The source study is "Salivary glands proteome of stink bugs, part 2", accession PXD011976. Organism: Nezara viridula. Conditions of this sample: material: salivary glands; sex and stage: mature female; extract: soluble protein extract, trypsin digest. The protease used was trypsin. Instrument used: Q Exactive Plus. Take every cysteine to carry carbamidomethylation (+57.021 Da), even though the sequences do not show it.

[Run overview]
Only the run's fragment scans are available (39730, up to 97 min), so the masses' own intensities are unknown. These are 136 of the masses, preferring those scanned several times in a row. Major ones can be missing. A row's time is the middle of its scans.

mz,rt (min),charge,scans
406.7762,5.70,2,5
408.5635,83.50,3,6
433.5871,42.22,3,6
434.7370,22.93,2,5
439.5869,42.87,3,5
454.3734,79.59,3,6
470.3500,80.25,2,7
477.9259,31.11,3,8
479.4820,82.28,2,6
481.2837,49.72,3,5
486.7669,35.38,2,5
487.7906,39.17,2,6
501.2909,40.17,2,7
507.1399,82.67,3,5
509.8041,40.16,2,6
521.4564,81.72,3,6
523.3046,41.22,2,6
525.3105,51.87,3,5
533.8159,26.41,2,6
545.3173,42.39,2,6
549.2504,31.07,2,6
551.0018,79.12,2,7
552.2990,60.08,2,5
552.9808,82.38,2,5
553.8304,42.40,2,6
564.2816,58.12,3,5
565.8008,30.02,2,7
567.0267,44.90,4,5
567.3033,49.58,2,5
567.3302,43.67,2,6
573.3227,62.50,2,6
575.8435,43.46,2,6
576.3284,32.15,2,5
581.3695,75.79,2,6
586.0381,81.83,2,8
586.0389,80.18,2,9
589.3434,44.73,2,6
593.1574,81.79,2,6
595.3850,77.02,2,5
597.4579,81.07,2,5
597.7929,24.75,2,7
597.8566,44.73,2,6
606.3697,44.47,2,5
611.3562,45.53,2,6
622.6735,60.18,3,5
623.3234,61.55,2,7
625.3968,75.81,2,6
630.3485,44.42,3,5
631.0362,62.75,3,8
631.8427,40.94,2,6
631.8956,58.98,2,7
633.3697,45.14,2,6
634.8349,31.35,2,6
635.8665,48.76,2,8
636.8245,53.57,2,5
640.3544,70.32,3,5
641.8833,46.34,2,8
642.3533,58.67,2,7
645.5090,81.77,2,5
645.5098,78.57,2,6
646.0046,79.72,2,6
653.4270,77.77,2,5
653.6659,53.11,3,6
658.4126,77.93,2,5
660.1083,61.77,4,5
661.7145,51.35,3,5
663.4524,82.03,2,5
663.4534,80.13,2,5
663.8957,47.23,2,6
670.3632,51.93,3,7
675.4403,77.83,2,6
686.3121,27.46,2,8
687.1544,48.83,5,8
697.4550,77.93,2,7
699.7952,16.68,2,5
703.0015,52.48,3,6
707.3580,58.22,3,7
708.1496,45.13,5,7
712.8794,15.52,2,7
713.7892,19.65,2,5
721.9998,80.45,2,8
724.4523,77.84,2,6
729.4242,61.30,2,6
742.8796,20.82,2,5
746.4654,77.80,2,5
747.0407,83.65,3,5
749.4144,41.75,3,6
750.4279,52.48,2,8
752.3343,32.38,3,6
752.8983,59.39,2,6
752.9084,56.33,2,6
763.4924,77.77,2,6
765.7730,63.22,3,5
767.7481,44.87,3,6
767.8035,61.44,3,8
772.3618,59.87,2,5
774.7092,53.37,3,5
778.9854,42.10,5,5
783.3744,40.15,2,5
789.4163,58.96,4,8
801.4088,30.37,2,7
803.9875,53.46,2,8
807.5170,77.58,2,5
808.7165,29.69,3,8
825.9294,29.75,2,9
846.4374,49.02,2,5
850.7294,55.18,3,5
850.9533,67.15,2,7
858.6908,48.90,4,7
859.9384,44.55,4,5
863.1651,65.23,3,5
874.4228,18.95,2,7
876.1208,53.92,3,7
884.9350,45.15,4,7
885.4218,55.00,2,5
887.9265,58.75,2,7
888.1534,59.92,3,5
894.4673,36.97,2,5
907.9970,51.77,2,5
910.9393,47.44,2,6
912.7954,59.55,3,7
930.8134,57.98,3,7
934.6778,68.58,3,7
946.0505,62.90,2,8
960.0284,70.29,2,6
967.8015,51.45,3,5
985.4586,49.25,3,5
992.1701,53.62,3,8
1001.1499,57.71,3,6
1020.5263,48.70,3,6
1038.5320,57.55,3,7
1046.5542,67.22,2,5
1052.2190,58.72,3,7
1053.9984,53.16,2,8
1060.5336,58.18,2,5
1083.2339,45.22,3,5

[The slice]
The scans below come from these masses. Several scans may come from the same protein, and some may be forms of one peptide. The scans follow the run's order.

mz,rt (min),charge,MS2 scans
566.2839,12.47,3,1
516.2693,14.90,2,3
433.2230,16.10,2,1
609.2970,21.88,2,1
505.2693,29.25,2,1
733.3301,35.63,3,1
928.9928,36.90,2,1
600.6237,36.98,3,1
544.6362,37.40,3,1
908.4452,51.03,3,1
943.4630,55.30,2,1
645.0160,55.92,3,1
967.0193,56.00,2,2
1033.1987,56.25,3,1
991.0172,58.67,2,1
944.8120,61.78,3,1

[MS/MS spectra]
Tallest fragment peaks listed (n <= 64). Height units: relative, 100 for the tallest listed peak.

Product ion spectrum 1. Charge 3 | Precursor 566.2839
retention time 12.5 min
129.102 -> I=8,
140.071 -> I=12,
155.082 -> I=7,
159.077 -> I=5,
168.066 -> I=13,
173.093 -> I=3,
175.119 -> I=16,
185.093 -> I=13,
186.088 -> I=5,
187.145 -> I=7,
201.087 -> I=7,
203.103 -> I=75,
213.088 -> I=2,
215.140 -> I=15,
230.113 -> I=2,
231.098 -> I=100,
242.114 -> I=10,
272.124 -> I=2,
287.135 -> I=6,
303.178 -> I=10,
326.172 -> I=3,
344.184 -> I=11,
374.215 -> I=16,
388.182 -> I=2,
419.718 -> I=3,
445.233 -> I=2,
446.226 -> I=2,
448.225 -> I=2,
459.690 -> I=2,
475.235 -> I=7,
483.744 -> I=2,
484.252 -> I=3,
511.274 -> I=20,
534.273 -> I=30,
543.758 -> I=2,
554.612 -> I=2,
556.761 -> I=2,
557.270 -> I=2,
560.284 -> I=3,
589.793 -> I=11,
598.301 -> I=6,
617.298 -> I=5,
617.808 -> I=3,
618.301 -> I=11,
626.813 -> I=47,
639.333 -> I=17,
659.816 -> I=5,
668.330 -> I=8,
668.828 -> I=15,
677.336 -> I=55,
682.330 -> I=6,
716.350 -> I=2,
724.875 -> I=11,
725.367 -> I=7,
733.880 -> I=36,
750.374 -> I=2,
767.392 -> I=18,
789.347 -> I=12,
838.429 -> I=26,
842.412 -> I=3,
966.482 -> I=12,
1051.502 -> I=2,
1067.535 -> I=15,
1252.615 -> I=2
Matched peaks:
* 175.119 = y1 +R
* 303.178 = y2 +Q
* 374.215 = y3 +A
* 511.274 = y4 +H
* 639.333 = y5 +Q
* 767.392 = y6 +Q
* 838.429 = y7 +A
* 419.718 = y7^2+
* 966.482 = y8 +Q
* 483.744 = y8^2+
* 1067.535 = y9 +T
* 534.273 = y9^2+
* 598.301 = y10^2+ +Q
* 1252.615 = y11 +G
* 626.813 = y11^2+
* 677.336 = y12^2+ +T
* 733.880 = y13^2+ +L
* 231.098 = b2 +TE
* 344.184 = b3 +L
* 445.233 = b4 +T
* 475.235 = y8-17^2+
* 589.793 = y10-17^2+
* 617.808 = y11-18^2+
* 618.301 = y11-17^2+
* 668.330 = y12-18^2+
* 668.828 = y12-17^2+
* 724.875 = y13-18^2+
* 725.367 = y13-17^2+
* 213.088 = b2-18
* 326.172 = b3-18
* 203.103 = a2
* 560.284 = parent-18^3+
* 159.077 = internal TG
* 186.088 = internal GQ
* 187.145 = internal LT-28
* 215.140 = internal LT
* 230.113 = internal QT
* 287.135 = internal TGQ
* 388.182 = internal TGQT
Ranked matches:
1. TELTGQTQAQQHAQR - high

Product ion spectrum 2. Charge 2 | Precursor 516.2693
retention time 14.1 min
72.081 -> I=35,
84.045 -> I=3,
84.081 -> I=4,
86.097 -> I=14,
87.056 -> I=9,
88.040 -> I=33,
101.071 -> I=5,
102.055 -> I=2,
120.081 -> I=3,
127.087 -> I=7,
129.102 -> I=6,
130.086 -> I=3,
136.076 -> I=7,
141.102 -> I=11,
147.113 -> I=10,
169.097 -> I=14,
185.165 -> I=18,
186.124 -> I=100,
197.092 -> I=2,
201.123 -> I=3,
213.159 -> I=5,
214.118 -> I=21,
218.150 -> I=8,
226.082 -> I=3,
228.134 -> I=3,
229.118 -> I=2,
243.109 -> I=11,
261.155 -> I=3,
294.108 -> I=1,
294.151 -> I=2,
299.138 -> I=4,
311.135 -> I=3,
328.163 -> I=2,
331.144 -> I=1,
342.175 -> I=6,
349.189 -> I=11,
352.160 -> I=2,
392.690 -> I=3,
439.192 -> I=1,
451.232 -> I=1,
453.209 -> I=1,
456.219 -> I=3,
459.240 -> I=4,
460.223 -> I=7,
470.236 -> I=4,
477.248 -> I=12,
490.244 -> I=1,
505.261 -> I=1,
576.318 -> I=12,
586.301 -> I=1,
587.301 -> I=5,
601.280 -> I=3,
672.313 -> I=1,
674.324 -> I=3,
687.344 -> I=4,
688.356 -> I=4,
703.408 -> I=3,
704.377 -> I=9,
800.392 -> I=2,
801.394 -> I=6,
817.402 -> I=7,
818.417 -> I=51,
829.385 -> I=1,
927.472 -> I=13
Matched peaks:
* 147.113 = y1 +K
* 218.150 = y2 +A
* 349.189 = y3 +M
* 477.248 = y4 +Q
* 576.318 = y5 +V
* 704.377 = y6 +Q
* 818.417 = y7 +N
* 214.118 = b2 +NV
* 328.163 = b3 +N
* 456.219 = b4 +Q
* 129.102 = y1-18
* 130.086 = y1-17
* 201.123 = y2-17
* 459.240 = y4-18
* 460.223 = y4-17
* 687.344 = y6-17
* 801.394 = y7-17
* 197.092 = b2-17
* 311.135 = b3-17
* 439.192 = b4-17
* 87.056 = a1
* 186.124 = a2
* 228.134 = internal QV
* 243.109 = internal NQ
* 331.144 = internal QMA
* 342.175 = internal VNQ
* 470.236 = internal NQVQ
* 72.081 = immonium V
* 84.045 = immonium Q-17
* 84.081 = immonium K-17
* 101.071 = immonium Q
Ranked matches:
1. NVNQVQMAK - high

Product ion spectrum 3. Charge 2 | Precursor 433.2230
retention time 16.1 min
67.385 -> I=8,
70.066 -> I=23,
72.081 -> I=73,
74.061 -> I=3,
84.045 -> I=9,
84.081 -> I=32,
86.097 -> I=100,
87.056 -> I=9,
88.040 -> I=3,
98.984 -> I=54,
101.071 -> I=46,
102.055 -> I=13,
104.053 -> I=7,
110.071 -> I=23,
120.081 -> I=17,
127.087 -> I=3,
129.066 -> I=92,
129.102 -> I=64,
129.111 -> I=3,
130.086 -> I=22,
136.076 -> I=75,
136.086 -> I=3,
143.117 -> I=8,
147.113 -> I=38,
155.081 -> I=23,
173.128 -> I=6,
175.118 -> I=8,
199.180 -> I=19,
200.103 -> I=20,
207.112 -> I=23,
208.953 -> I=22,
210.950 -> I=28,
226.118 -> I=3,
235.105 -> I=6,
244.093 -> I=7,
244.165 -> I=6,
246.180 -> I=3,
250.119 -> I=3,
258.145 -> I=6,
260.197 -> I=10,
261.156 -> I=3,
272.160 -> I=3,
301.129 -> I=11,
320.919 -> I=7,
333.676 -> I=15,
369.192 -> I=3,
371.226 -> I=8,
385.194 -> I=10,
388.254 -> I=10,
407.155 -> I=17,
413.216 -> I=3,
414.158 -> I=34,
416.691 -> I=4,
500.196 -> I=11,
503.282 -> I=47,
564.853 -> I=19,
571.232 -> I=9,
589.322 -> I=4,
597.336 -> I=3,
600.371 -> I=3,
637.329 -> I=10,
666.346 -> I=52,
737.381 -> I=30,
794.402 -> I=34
Matched peaks:
* 147.113 = y1 +K
* 260.197 = y2 +L
* 388.254 = y3 +Q
* 503.282 = y4 +D
* 666.346 = y5 +Y
* 333.676 = y5^2+
* 737.381 = y6 +A
* 369.192 = y6^2+
* 794.402 = y7 +G
* 129.066 = b2 +AG
* 200.103 = b3 +A
* 129.102 = y1-18
* 130.086 = y1-17
* 371.226 = y3-17
* 101.071 = a2
* 244.093 = internal DQ
* 407.155 = internal YDQ
* 84.045 = immonium Q-17
* 84.081 = immonium K-17
* 86.097 = immonium L/I
* 88.040 = immonium D
* 136.076 = immonium Y
Ranked matches:
1. AGAYDQLK - high

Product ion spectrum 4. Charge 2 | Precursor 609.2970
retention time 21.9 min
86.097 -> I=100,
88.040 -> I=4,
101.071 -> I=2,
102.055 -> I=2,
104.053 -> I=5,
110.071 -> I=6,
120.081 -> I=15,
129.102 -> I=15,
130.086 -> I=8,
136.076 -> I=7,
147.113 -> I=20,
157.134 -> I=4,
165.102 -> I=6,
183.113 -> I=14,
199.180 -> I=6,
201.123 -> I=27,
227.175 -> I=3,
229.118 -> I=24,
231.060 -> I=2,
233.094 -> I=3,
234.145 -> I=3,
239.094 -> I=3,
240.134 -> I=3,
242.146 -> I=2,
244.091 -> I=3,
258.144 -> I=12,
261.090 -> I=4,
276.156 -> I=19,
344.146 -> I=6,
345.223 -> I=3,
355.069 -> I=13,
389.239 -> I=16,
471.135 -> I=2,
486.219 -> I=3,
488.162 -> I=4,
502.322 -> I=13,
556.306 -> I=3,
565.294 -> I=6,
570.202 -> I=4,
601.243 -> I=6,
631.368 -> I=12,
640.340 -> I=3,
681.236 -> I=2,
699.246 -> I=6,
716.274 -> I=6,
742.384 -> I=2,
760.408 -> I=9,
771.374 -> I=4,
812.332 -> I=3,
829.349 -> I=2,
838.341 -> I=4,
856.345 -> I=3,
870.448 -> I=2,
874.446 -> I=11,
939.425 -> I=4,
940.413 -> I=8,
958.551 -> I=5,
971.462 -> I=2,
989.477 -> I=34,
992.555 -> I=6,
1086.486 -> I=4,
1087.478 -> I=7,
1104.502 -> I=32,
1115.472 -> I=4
Matched peaks:
* 147.113 = y1 +K
* 276.156 = y2 +E
* 389.239 = y3 +I
* 502.322 = y4 +L
* 631.368 = y5 +E
* 760.408 = y6 +E
* 874.446 = y7 +N
* 989.477 = y8 +D
* 1104.502 = y9 +D
* 229.118 = b2 +LD
* 344.146 = b3 +D
* 716.274 = b6 +NEE
* 829.349 = b7 +L
* 129.102 = y1-18
* 130.086 = y1-17
* 258.144 = y2-18
* 971.462 = y8-18
* 1086.486 = y9-18
* 1087.478 = y9-17
* 570.202 = b5-17
* 699.246 = b6-17
* 812.332 = b7-17
* 201.123 = a2
* 199.180 = internal LI-28
* 227.175 = internal LI
* 231.060 = internal DD
* 244.091 = internal NE
* 486.219 = internal NEEL
* 488.162 = internal DNEE
* 86.097 = immonium L/I
* 88.040 = immonium D
* 102.055 = immonium E
Ranked matches:
1. LDDNEELIEK - high

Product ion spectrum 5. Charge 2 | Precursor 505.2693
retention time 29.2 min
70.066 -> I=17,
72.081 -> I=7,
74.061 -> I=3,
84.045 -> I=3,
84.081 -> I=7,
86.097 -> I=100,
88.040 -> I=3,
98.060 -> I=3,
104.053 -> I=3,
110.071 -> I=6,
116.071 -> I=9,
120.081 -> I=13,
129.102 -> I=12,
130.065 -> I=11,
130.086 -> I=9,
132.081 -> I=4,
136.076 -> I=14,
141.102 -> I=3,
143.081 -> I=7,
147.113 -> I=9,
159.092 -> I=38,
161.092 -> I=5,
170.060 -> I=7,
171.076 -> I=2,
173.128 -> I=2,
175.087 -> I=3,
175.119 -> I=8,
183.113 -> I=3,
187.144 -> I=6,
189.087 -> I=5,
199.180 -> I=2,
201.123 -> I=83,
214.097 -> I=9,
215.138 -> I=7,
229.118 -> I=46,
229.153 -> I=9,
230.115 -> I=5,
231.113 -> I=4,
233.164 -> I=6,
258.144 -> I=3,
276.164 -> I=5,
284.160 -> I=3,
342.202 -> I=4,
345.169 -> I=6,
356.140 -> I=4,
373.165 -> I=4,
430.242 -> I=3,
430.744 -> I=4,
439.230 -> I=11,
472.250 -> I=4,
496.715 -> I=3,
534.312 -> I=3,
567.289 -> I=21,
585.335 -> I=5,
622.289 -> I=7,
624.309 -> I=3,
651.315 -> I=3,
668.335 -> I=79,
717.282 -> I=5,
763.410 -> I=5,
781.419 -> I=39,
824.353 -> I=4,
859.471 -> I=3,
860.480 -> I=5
Matched peaks:
* 175.119 = y1 +R
* 276.164 = y2 +T
* 439.230 = y3 +Y
* 567.289 = y4 +Q
* 668.335 = y5 +T
* 781.419 = y6 +I
* 229.118 = b2 +DL
* 342.202 = b3 +I
* 651.315 = y5-17
* 763.410 = y6-18
* 88.040 = a1
* 201.123 = a2
* 187.144 = internal IT-28
* 215.138 = internal IT
* 230.115 = internal TQ
* 74.061 = immonium T
* 84.045 = immonium Q-17
* 86.097 = immonium L/I
* 136.076 = immonium Y
Ranked matches:
1. DLITQYTR - high

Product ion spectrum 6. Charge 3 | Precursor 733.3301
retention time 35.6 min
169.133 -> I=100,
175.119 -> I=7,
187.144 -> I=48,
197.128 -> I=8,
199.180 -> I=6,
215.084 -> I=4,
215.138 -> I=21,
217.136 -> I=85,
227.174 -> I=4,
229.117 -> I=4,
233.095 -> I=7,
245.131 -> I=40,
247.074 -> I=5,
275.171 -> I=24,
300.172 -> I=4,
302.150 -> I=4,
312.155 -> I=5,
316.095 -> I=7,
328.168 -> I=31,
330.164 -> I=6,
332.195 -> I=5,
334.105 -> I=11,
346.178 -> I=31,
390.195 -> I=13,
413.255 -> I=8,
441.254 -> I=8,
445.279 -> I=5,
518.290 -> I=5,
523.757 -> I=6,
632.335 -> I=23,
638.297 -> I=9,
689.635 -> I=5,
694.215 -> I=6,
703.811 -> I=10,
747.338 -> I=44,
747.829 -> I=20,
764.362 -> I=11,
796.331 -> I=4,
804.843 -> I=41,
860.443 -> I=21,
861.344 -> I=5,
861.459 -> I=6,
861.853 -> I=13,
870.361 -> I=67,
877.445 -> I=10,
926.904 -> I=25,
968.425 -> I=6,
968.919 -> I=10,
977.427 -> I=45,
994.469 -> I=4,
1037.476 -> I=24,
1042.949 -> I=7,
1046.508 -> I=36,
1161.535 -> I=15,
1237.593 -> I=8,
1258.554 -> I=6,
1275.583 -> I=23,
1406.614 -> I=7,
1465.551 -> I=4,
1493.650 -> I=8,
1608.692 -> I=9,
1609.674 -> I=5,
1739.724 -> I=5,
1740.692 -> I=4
Matched peaks:
* 275.171 = y3 +GAK
* 390.195 = y4 +D
* 518.290 = y5 +K
* 632.335 = y6 +N
* 860.443 = y8 +LD
* 1046.508 = y10 +GE
* 523.757 = y10^2+
* 1161.535 = y11 +D
* 1275.583 = y12 +N
* 638.297 = y12^2+
* 1406.614 = y13 +M
* 703.811 = y13^2+
* 1493.650 = y14 +S
* 804.843 = y15^2+ +D
* 1739.724 = y16 +M
* 870.361 = y16^2+
* 926.904 = y17^2+ +I
* 977.427 = y18^2+ +T
* 1042.949 = y19^2+ +M
* 245.131 = b2 +LM
* 346.178 = b3 +T
* 1258.554 = y12-17
* 796.331 = y15-17^2+
* 861.853 = y16-17^2+
* 968.425 = y18-18^2+
* 968.919 = y18-17^2+
* 328.168 = b3-18
* 441.254 = b4-18
* 217.136 = a2
* 187.144 = internal TI-28
* 197.128 = internal TI-18
* 215.084 = internal MT-18
* 215.138 = internal TI
* 229.117 = internal LD
* 233.095 = internal MT
* 247.074 = internal MD
* 316.095 = internal MDS-18
* 334.105 = internal MDS
Ranked matches:
1. LMTIMDSMNDGELDNKDGAK - high

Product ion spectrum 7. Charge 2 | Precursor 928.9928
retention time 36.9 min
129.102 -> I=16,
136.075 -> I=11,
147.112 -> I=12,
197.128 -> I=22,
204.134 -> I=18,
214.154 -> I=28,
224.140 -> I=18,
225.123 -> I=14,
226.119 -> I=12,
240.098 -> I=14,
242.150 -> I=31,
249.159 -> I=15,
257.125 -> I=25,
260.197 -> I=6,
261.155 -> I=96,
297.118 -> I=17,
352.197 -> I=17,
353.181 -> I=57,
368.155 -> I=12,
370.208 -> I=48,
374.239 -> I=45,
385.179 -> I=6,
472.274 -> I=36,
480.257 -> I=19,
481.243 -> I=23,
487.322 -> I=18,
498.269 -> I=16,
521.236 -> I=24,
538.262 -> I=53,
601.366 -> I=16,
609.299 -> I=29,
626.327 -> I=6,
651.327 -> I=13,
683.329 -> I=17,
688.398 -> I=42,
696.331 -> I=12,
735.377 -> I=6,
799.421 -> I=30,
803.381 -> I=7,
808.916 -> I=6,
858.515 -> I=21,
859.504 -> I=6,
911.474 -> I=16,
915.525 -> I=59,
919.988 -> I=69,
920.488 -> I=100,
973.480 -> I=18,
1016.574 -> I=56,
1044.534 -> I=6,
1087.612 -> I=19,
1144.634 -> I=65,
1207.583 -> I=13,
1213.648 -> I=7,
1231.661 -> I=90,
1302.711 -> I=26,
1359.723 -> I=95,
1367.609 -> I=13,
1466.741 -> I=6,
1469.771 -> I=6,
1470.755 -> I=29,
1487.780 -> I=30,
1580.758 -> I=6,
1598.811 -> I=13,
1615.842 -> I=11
Matched peaks:
* 147.112 = y1 +K
* 204.134 = y2 +G
* 261.155 = y3 +G
* 374.239 = y4 +L
* 487.322 = y5 +L
* 601.366 = y6 +N
* 688.398 = y7 +S
* 915.525 = y10 +GGL
* 1016.574 = y11 +T
* 1087.612 = y12 +A
* 1144.634 = y13 +G
* 1231.661 = y14 +S
* 1302.711 = y15 +A
* 1359.723 = y16 +G
* 1487.780 = y17 +Q
* 1615.842 = y18 +Q
* 242.150 = b2 +QL
* 370.208 = b3 +Q
* 498.269 = b4 +Q
* 626.327 = b6 +GA
* 129.102 = y1-18
* 1213.648 = y14-18
* 1469.771 = y17-18
* 1470.755 = y17-17
* 1598.811 = y18-17
* 799.421 = y18-18^2+
* 224.140 = b2-18
* 225.123 = b2-17
* 352.197 = b3-18
* 353.181 = b3-17
* 480.257 = b4-18
* 481.243 = b4-17
* 538.262 = b5-17
* 609.299 = b6-17
* 696.331 = b7-17
* 214.154 = a2
* 919.988 = parent-18^2+
* 920.488 = parent-17^2+
* 257.125 = internal QQ
Ranked matches:
1. QLQQGASGATGGLSNLLGGK - high

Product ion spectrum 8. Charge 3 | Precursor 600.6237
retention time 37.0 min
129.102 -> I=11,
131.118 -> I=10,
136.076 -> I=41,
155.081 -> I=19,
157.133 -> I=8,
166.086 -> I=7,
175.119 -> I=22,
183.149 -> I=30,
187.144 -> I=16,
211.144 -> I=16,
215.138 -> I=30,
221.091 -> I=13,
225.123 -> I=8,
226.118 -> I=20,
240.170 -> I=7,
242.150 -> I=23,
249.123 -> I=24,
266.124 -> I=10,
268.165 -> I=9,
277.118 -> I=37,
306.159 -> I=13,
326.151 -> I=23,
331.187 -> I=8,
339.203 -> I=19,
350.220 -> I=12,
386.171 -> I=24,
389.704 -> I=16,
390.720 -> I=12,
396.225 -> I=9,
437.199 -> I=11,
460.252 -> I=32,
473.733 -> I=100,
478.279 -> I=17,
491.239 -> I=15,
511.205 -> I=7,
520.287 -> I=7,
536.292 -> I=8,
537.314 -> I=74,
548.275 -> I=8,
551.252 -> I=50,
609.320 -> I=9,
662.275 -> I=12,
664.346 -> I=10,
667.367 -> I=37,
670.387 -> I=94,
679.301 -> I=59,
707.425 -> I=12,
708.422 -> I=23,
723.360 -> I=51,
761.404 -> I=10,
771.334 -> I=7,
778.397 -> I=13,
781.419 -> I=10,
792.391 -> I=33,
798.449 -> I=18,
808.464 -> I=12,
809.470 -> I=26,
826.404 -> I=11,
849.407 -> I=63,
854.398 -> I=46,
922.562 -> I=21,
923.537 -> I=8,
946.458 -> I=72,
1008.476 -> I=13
Matched peaks:
* 175.119 = y1 +R
* 306.159 = y2 +M
* 437.199 = y3 +M
* 679.301 = y5 +QN
* 792.391 = y6 +L
* 849.407 = y7 +G
* 946.458 = y8 +P
* 473.733 = y8^2+
* 350.220 = b3 +VLH
* 478.279 = b4 +Q
* 609.320 = b5 +M
* 723.360 = b7 +GG
* 854.398 = b8 +M
* 1008.476 = b10 +PG
* 662.275 = y5-17
* 826.404 = a8
* 268.165 = internal PGL
* 396.225 = internal PGLQ
Ranked matches:
1. VLHQMGGMPGLQNMMR - high

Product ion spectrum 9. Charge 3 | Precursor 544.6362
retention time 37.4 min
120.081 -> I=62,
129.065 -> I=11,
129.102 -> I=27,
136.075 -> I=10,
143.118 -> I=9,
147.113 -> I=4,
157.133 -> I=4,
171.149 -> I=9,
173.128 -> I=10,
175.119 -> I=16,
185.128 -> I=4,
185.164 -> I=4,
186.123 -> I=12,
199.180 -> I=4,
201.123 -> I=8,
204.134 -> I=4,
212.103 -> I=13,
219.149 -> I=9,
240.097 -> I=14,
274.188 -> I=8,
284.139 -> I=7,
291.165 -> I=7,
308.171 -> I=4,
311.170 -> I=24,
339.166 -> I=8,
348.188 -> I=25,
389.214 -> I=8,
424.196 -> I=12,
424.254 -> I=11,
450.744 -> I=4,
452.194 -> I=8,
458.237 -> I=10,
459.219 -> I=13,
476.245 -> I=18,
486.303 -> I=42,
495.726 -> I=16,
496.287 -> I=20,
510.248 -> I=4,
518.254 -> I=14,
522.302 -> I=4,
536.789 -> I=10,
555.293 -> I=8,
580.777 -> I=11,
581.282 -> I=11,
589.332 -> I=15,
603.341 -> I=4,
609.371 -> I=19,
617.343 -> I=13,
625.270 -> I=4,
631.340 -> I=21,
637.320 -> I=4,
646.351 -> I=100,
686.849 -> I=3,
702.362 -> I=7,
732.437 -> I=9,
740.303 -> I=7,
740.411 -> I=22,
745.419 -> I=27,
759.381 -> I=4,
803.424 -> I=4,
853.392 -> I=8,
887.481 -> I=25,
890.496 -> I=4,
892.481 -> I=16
Matched peaks:
* 147.113 = y1 +K
* 204.134 = y2 +G
* 291.165 = y3 +S
* 348.188 = y4 +G
* 476.245 = y5 +Q
* 589.332 = y6 +L
* 646.351 = y7 +G
* 745.419 = y8 +V
* 892.481 = y9 +F
* 186.123 = b2 +GK
* 496.287 = b5 +PNV
* 609.371 = b6 +I
* 740.411 = b7 +M
* 887.481 = b8 +F
* 129.102 = y1-18
* 458.237 = y5-18
* 459.219 = y5-17
* 212.103 = internal PN
* 311.170 = internal PNV
* 424.254 = internal PNVI
* 555.293 = internal PNVIM
* 702.362 = internal PNVIMF
* 120.081 = immonium F
Ranked matches:
1. GKPNVIMFVGLQGSGK - high

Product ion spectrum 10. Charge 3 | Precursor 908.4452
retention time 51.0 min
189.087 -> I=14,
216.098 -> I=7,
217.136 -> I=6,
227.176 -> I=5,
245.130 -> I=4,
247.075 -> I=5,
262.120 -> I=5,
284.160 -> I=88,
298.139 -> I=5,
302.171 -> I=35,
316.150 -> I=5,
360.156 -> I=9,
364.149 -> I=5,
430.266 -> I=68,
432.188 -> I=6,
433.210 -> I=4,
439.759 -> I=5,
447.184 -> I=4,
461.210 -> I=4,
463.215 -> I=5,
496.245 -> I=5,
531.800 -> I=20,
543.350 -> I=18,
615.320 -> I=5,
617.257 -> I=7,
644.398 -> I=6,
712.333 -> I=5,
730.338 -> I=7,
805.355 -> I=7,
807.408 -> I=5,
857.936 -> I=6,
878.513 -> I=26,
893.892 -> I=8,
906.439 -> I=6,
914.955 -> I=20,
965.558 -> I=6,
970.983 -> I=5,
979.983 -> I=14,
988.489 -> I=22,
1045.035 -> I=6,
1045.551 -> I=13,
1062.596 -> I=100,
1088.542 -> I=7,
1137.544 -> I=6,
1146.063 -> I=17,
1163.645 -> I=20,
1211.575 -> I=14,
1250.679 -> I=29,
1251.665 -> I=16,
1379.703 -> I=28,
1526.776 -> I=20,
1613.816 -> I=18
Matched peaks:
* 430.266 = y4
* 543.350 = y5 +L
* 644.398 = y6 +T
* 878.513 = y8 +PH
* 439.759 = y8^2+
* 1062.596 = y10 +PS
* 531.800 = y10^2+
* 1163.645 = y11 +T
* 1250.679 = y12 +S
* 1379.703 = y13 +E
* 1526.776 = y14 +F
* 1613.816 = y15 +S
* 807.408 = y15^2+
* 857.936 = y16^2+ +T
* 914.955 = y17^2+ +N
* 988.489 = y18^2+ +F
* 1045.035 = y19^2+ +L
* 1088.542 = y20^2+ +S
* 1146.063 = y21^2+ +D
* 1211.575 = y22^2+ +M
* 189.087 = b2 +ST
* 302.171 = b3 +L
* 433.210 = b4 +M
* 1045.551 = y10-17
* 906.439 = y17-17^2+
* 979.983 = y18-17^2+
* 1137.544 = y21-17^2+
* 284.160 = b3-18
* 617.257 = b6-18
* 730.338 = b7-18
* 216.098 = internal NT
* 217.136 = internal LM-28
* 245.130 = internal LM
* 247.075 = internal MD
* 262.120 = internal FN
* 298.139 = internal DSL-18
* 316.150 = internal DSL
* 360.156 = internal LMD
* 364.149 = internal SFE
* 461.210 = internal TLMD
Ranked matches:
1. STLMDSLFNTSFESTPSPHTLPSVK - high

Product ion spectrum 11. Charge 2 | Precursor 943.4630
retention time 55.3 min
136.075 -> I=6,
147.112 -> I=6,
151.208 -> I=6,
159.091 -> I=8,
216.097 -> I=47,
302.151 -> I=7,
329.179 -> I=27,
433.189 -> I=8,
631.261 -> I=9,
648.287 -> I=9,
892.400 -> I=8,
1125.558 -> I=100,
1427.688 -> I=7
Matched peaks:
* 147.112 = y1 +K
* 1125.558 = y10
* 216.097 = b2 +SQ
* 329.179 = b3 +I
* 648.287 = b6 +MGM
* 631.261 = b6-17
* 302.151 = internal IMG
* 433.189 = internal IMGM
Ranked matches:
1. SQIMGMIPGFSQDFLSK - fairly high

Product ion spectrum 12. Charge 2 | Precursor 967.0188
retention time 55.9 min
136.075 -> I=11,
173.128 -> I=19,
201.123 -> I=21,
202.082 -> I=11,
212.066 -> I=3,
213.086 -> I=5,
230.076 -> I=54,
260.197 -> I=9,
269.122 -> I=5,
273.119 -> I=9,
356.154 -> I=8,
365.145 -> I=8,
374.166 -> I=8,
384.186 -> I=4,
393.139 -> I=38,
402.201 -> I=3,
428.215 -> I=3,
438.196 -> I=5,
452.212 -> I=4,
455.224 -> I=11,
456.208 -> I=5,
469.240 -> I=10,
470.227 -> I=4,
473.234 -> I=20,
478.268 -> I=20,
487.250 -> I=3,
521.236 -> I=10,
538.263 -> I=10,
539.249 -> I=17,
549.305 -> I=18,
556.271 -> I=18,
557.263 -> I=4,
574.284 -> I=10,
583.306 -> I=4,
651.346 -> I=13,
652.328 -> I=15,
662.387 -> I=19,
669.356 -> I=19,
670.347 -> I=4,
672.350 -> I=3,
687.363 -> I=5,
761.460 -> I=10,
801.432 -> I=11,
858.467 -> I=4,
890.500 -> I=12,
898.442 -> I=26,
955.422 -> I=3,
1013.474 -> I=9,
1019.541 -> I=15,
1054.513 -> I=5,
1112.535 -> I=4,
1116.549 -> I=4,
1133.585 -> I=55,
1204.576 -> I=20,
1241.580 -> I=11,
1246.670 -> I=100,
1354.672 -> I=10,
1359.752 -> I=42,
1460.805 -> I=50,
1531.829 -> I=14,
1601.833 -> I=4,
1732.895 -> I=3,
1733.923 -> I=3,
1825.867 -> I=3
Matched peaks:
* 260.197 = y2 +LK
* 478.268 = y4 +SM
* 549.305 = y5 +A
* 662.387 = y6 +L
* 761.460 = y7 +V
* 890.500 = y8 +E
* 1019.541 = y9 +E
* 1133.585 = y10 +N
* 1246.670 = y11 +I
* 1359.752 = y12 +I
* 1460.805 = y13 +T
* 1531.829 = y14 +A
* 1732.895 = y16 +SN
* 201.123 = b2 +SL
* 402.201 = b4 +SN
* 473.234 = b5 +A
* 574.284 = b6 +T
* 687.363 = b7 +I
* 1116.549 = y10-17
* 384.186 = b4-18
* 455.224 = b5-18
* 456.208 = b5-17
* 556.271 = b6-18
* 557.263 = b6-17
* 669.356 = b7-18
* 670.347 = b7-17
* 173.128 = a2
* 202.082 = internal SN
* 273.119 = internal SNA
* 374.166 = internal SNAT
Ranked matches:
1. SLSNATIINEEVLASMLK - high
Probably co-isolated: DNYVPDVSALEQDVIEVDPESHGMLK [z=3] - b2 230.076, b3 393.139, y6 672.350, y8 898.442, y9 1013.474, y10 1112.535, y11 1241.580, y12 1354.672, y16 1825.867

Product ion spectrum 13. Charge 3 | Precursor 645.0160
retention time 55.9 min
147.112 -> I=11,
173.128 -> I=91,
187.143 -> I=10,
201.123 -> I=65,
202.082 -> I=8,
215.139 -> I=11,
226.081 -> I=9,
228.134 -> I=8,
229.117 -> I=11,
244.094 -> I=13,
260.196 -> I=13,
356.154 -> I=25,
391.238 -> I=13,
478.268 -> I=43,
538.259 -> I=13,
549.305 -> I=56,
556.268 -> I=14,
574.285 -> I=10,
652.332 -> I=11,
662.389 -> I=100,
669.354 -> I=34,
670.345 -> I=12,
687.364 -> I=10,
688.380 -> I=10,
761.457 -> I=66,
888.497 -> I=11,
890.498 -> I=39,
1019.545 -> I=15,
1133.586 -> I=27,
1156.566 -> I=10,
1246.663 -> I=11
The same neutral mass as scan 12, in a different charge state and at about the same time. Recurring here: scan 12's y4, y5, y6, y7, y8, y9, y10 and y11.
Matched peaks:
* 147.112 = y1 +K
* 260.196 = y2 +L
* 391.238 = y3 +M
* 478.268 = y4 +S
* 549.305 = y5 +A
* 662.389 = y6 +L
* 761.457 = y7 +V
* 890.498 = y8 +E
* 1019.545 = y9 +E
* 1133.586 = y10 +N
* 1246.663 = y11 +I
* 201.123 = b2 +SL
* 574.285 = b6
* 687.364 = b7 +I
* 556.268 = b6-18
* 669.354 = b7-18
* 670.345 = b7-17
* 173.128 = a2
* 187.143 = internal TI-28
* 202.082 = internal SN
* 215.139 = internal TI
* 226.081 = internal NE-18
* 228.134 = internal IN
* 229.117 = internal EV
* 244.094 = internal NE
Ranked matches:
1. SLSNATIINEEVLASMLK - high

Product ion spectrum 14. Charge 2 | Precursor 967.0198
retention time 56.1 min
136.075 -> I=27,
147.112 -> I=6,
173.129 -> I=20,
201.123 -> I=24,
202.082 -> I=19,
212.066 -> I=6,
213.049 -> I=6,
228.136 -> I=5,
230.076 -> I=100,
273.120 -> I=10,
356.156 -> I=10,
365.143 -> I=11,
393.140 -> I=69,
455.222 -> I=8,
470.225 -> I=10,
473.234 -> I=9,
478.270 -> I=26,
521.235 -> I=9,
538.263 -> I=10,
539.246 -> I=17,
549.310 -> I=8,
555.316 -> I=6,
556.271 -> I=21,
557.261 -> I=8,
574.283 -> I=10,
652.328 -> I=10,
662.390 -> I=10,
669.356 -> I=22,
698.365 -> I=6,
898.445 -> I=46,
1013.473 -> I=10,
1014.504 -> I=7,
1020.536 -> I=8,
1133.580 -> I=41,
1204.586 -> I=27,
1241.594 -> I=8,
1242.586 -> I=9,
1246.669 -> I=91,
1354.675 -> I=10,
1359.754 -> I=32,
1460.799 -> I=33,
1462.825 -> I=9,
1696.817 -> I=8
Same neutral mass as scan 13, in a different charge state and at about the same time. Recurring here: scan 13's b2, b6, y1, y4, y5, y6, y10 and y11.
Matched peaks:
* 147.112 = y1 +K
* 478.270 = y4 +SML
* 549.310 = y5 +A
* 662.390 = y6 +L
* 1133.580 = y10
* 1246.669 = y11 +I
* 1359.754 = y12 +I
* 1460.799 = y13 +T
* 201.123 = b2 +SL
* 473.234 = b5 +SNA
* 574.283 = b6 +T
* 455.222 = b5-18
* 556.271 = b6-18
* 557.261 = b6-17
* 669.356 = b7-18
* 173.129 = a2
* 202.082 = internal SN
* 228.136 = internal IN
* 273.120 = internal SNA
Ranked matches:
1. SLSNATIINEEVLASMLK - high
Probably co-isolated: DNYVPDVSALEQDVIEVDPESHGMLK [z=3] - b2 230.076, b3 393.140, y8 898.445, y9 1013.473, y15 1696.817

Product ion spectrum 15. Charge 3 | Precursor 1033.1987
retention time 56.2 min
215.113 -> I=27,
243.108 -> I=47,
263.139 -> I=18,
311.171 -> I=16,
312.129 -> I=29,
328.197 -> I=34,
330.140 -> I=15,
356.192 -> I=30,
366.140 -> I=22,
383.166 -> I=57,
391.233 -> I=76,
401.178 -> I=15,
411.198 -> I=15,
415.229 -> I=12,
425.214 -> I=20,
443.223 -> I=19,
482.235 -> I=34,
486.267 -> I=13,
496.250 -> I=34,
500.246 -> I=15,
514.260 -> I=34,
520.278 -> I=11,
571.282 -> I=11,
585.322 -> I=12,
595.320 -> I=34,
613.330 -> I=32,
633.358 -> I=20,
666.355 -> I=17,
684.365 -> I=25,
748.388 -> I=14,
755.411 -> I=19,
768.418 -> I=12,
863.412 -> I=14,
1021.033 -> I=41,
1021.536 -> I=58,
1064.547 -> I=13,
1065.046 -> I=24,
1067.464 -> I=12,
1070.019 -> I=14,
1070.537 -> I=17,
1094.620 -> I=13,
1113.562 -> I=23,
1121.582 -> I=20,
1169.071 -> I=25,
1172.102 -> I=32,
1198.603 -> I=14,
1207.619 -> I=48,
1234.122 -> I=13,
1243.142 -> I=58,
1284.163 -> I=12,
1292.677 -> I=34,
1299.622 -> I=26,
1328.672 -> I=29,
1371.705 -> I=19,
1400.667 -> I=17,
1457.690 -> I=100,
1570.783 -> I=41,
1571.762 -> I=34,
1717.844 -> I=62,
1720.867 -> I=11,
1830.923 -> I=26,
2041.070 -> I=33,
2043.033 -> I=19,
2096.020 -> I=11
Matched peaks:
* 391.233 = y3 +PFK
* 520.278 = y4 +E
* 633.358 = y5 +L
* 748.388 = y6 +D
* 863.412 = y7 +D
* 1113.562 = y9 +HI
* 1299.622 = y11 +GE
* 1400.667 = y12 +T
* 1457.690 = y13 +G
* 1570.783 = y14 +I
* 1717.844 = y15 +F
* 1830.923 = y16 +I
* 2041.070 = y18 +PI
* 1021.033 = y18^2+
* 1064.547 = y19^2+ +S
* 1121.582 = y20^2+ +N
* 1172.102 = y21^2+ +T
* 1207.619 = y22^2+ +A
* 1243.142 = y23^2+ +A
* 1292.677 = y24^2+ +V
* 1371.705 = y26^2+ +SA
* 243.108 = b4
* 356.192 = b5 +L
* 443.223 = b6 +S
* 514.260 = b7 +A
* 613.330 = b8 +V
* 684.365 = b9 +A
* 755.411 = b10 +A
* 1198.603 = y22-18^2+
* 1234.122 = y23-18^2+
* 1284.163 = y24-17^2+
* 425.214 = b6-18
* 496.250 = b7-18
* 595.320 = b8-18
* 666.355 = b9-18
* 215.113 = a4
* 328.197 = a5
* 415.229 = a6
* 486.267 = a7
* 1021.536 = y18^2+ iso1
* 1065.046 = y19^2+ iso1
Ranked matches:
1. GGGALSAVAATNSPIIFIGTGEHIDDLEPFK - high

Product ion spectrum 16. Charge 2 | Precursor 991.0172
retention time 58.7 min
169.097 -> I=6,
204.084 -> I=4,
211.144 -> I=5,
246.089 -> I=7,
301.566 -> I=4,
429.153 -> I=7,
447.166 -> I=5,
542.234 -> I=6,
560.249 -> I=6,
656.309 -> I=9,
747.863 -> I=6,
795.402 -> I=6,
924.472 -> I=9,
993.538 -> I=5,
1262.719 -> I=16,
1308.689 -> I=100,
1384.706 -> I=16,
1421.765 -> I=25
Matched peaks:
* 795.402 = y7
* 993.538 = y9 +VV
* 1308.689 = y12 +PFA
* 1421.765 = y13 +L
* 246.089 = b2 +NM
* 447.166 = b4 +NS
* 560.249 = b5 +L
* 429.153 = b4-18
* 542.234 = b5-18
* 656.309 = b6-17
* 211.144 = internal LP
Ranked matches:
1. NMNSLLPFAVVGSTEFVR - fairly high

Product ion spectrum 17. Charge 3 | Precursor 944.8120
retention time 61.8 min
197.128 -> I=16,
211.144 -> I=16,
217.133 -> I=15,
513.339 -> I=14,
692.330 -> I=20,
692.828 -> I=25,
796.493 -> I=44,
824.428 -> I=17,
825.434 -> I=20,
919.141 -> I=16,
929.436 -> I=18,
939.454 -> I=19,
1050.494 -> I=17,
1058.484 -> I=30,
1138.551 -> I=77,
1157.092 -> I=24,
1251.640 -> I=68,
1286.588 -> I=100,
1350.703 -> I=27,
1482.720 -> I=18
Matched peaks:
* 824.428 = y7
* 939.454 = y8 +D
* 1138.551 = y10 +AQ
* 1251.640 = y11 +I
* 1350.703 = y12 +V
* 211.144 = b2 +IP
* 929.436 = b8
* 1058.484 = b9 +E
* 1286.588 = b11 +ID
* 1482.720 = b13 +PV
* 1050.494 = y9-17
* 197.128 = internal PV
Ranked matches:
1. IPFYGSYTEIDPVVIAQDGVDMFKK - fairly high

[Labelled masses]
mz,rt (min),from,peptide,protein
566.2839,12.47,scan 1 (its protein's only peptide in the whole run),TELTGQTQAQQHAQR,Ubiquitin thioesterase OTU (A0A9P0HPE4) (rests on one peptide)
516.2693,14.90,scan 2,NVNQVQMAK,Signal recognition particle 54 kDa protein (A0A9P0HIP5)
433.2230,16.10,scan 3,AGAYDQLK,Signal recognition particle 54 kDa protein (A0A9P0HIP5)
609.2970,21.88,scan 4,LDDNEELIEK,Signal recognition particle 54 kDa protein (A0A9P0HIP5)
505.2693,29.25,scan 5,DLITQYTR,Signal recognition particle 54 kDa protein (A0A9P0HIP5)
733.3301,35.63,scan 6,LMTIMDSMNDGELDNKDGAK,Signal recognition particle 54 kDa protein (A0A9P0HIP5)
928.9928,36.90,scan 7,QLQQGASGATGGLSNLLGGK,Signal recognition particle 54 kDa protein (A0A9P0HIP5)
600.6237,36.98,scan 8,VLHQMGGMPGLQNMMR,Signal recognition particle 54 kDa protein (A0A9P0HIP5)
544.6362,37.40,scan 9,GKPNVIMFVGLQGSGK,Signal recognition particle 54 kDa protein (A0A9P0HIP5)
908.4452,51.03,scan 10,STLMDSLFNTSFESTPSPHTLPSVK,Septin (A0A9P0EEP4)
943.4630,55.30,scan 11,SQIMGMIPGFSQDFLSK,Signal recognition particle 54 kDa protein (A0A9P0HIP5)
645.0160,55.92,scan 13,SLSNATIINEEVLASMLK,Signal recognition particle 54 kDa protein (A0A9P0HIP5)
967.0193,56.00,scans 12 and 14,SLSNATIINEEVLASMLK,Signal recognition particle 54 kDa protein (A0A9P0HIP5)
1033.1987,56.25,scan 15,GGGALSAVAATNSPIIFIGTGEHIDDLEPFK,Signal recognition particle 54 kDa protein (A0A9P0HIP5)
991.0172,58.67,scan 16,NMNSLLPFAVVGSTEFVR,Septin (A0A9P0EEP4)
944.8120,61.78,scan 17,IPFYGSYTEIDPVVIAQDGVDMFKK,Signal recognition particle 54 kDa protein (A0A9P0HIP5)

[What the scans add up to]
- Scans 2, 3, 4, 5, 6, 7, 8, 9, 11, 12, 13, 14, 15 and 17: 12 peptides of Signal recognition particle 54 kDa protein (NEZAVI_LOCUS11415, A0A9P0HIP5). These scans cover residues 16-33, 99-114, 142-149, 157-181, 256-286, 312-321, 346-362, 375-394, 419-426, 449-457 and 470-505 of its 505 residues.
- Scans 10 and 16: 2 peptides of Septin (NEZAVI_LOCUS4355, A0A9P0EEP4). These scans cover residues 56-80 and 228-245 of its 422 residues.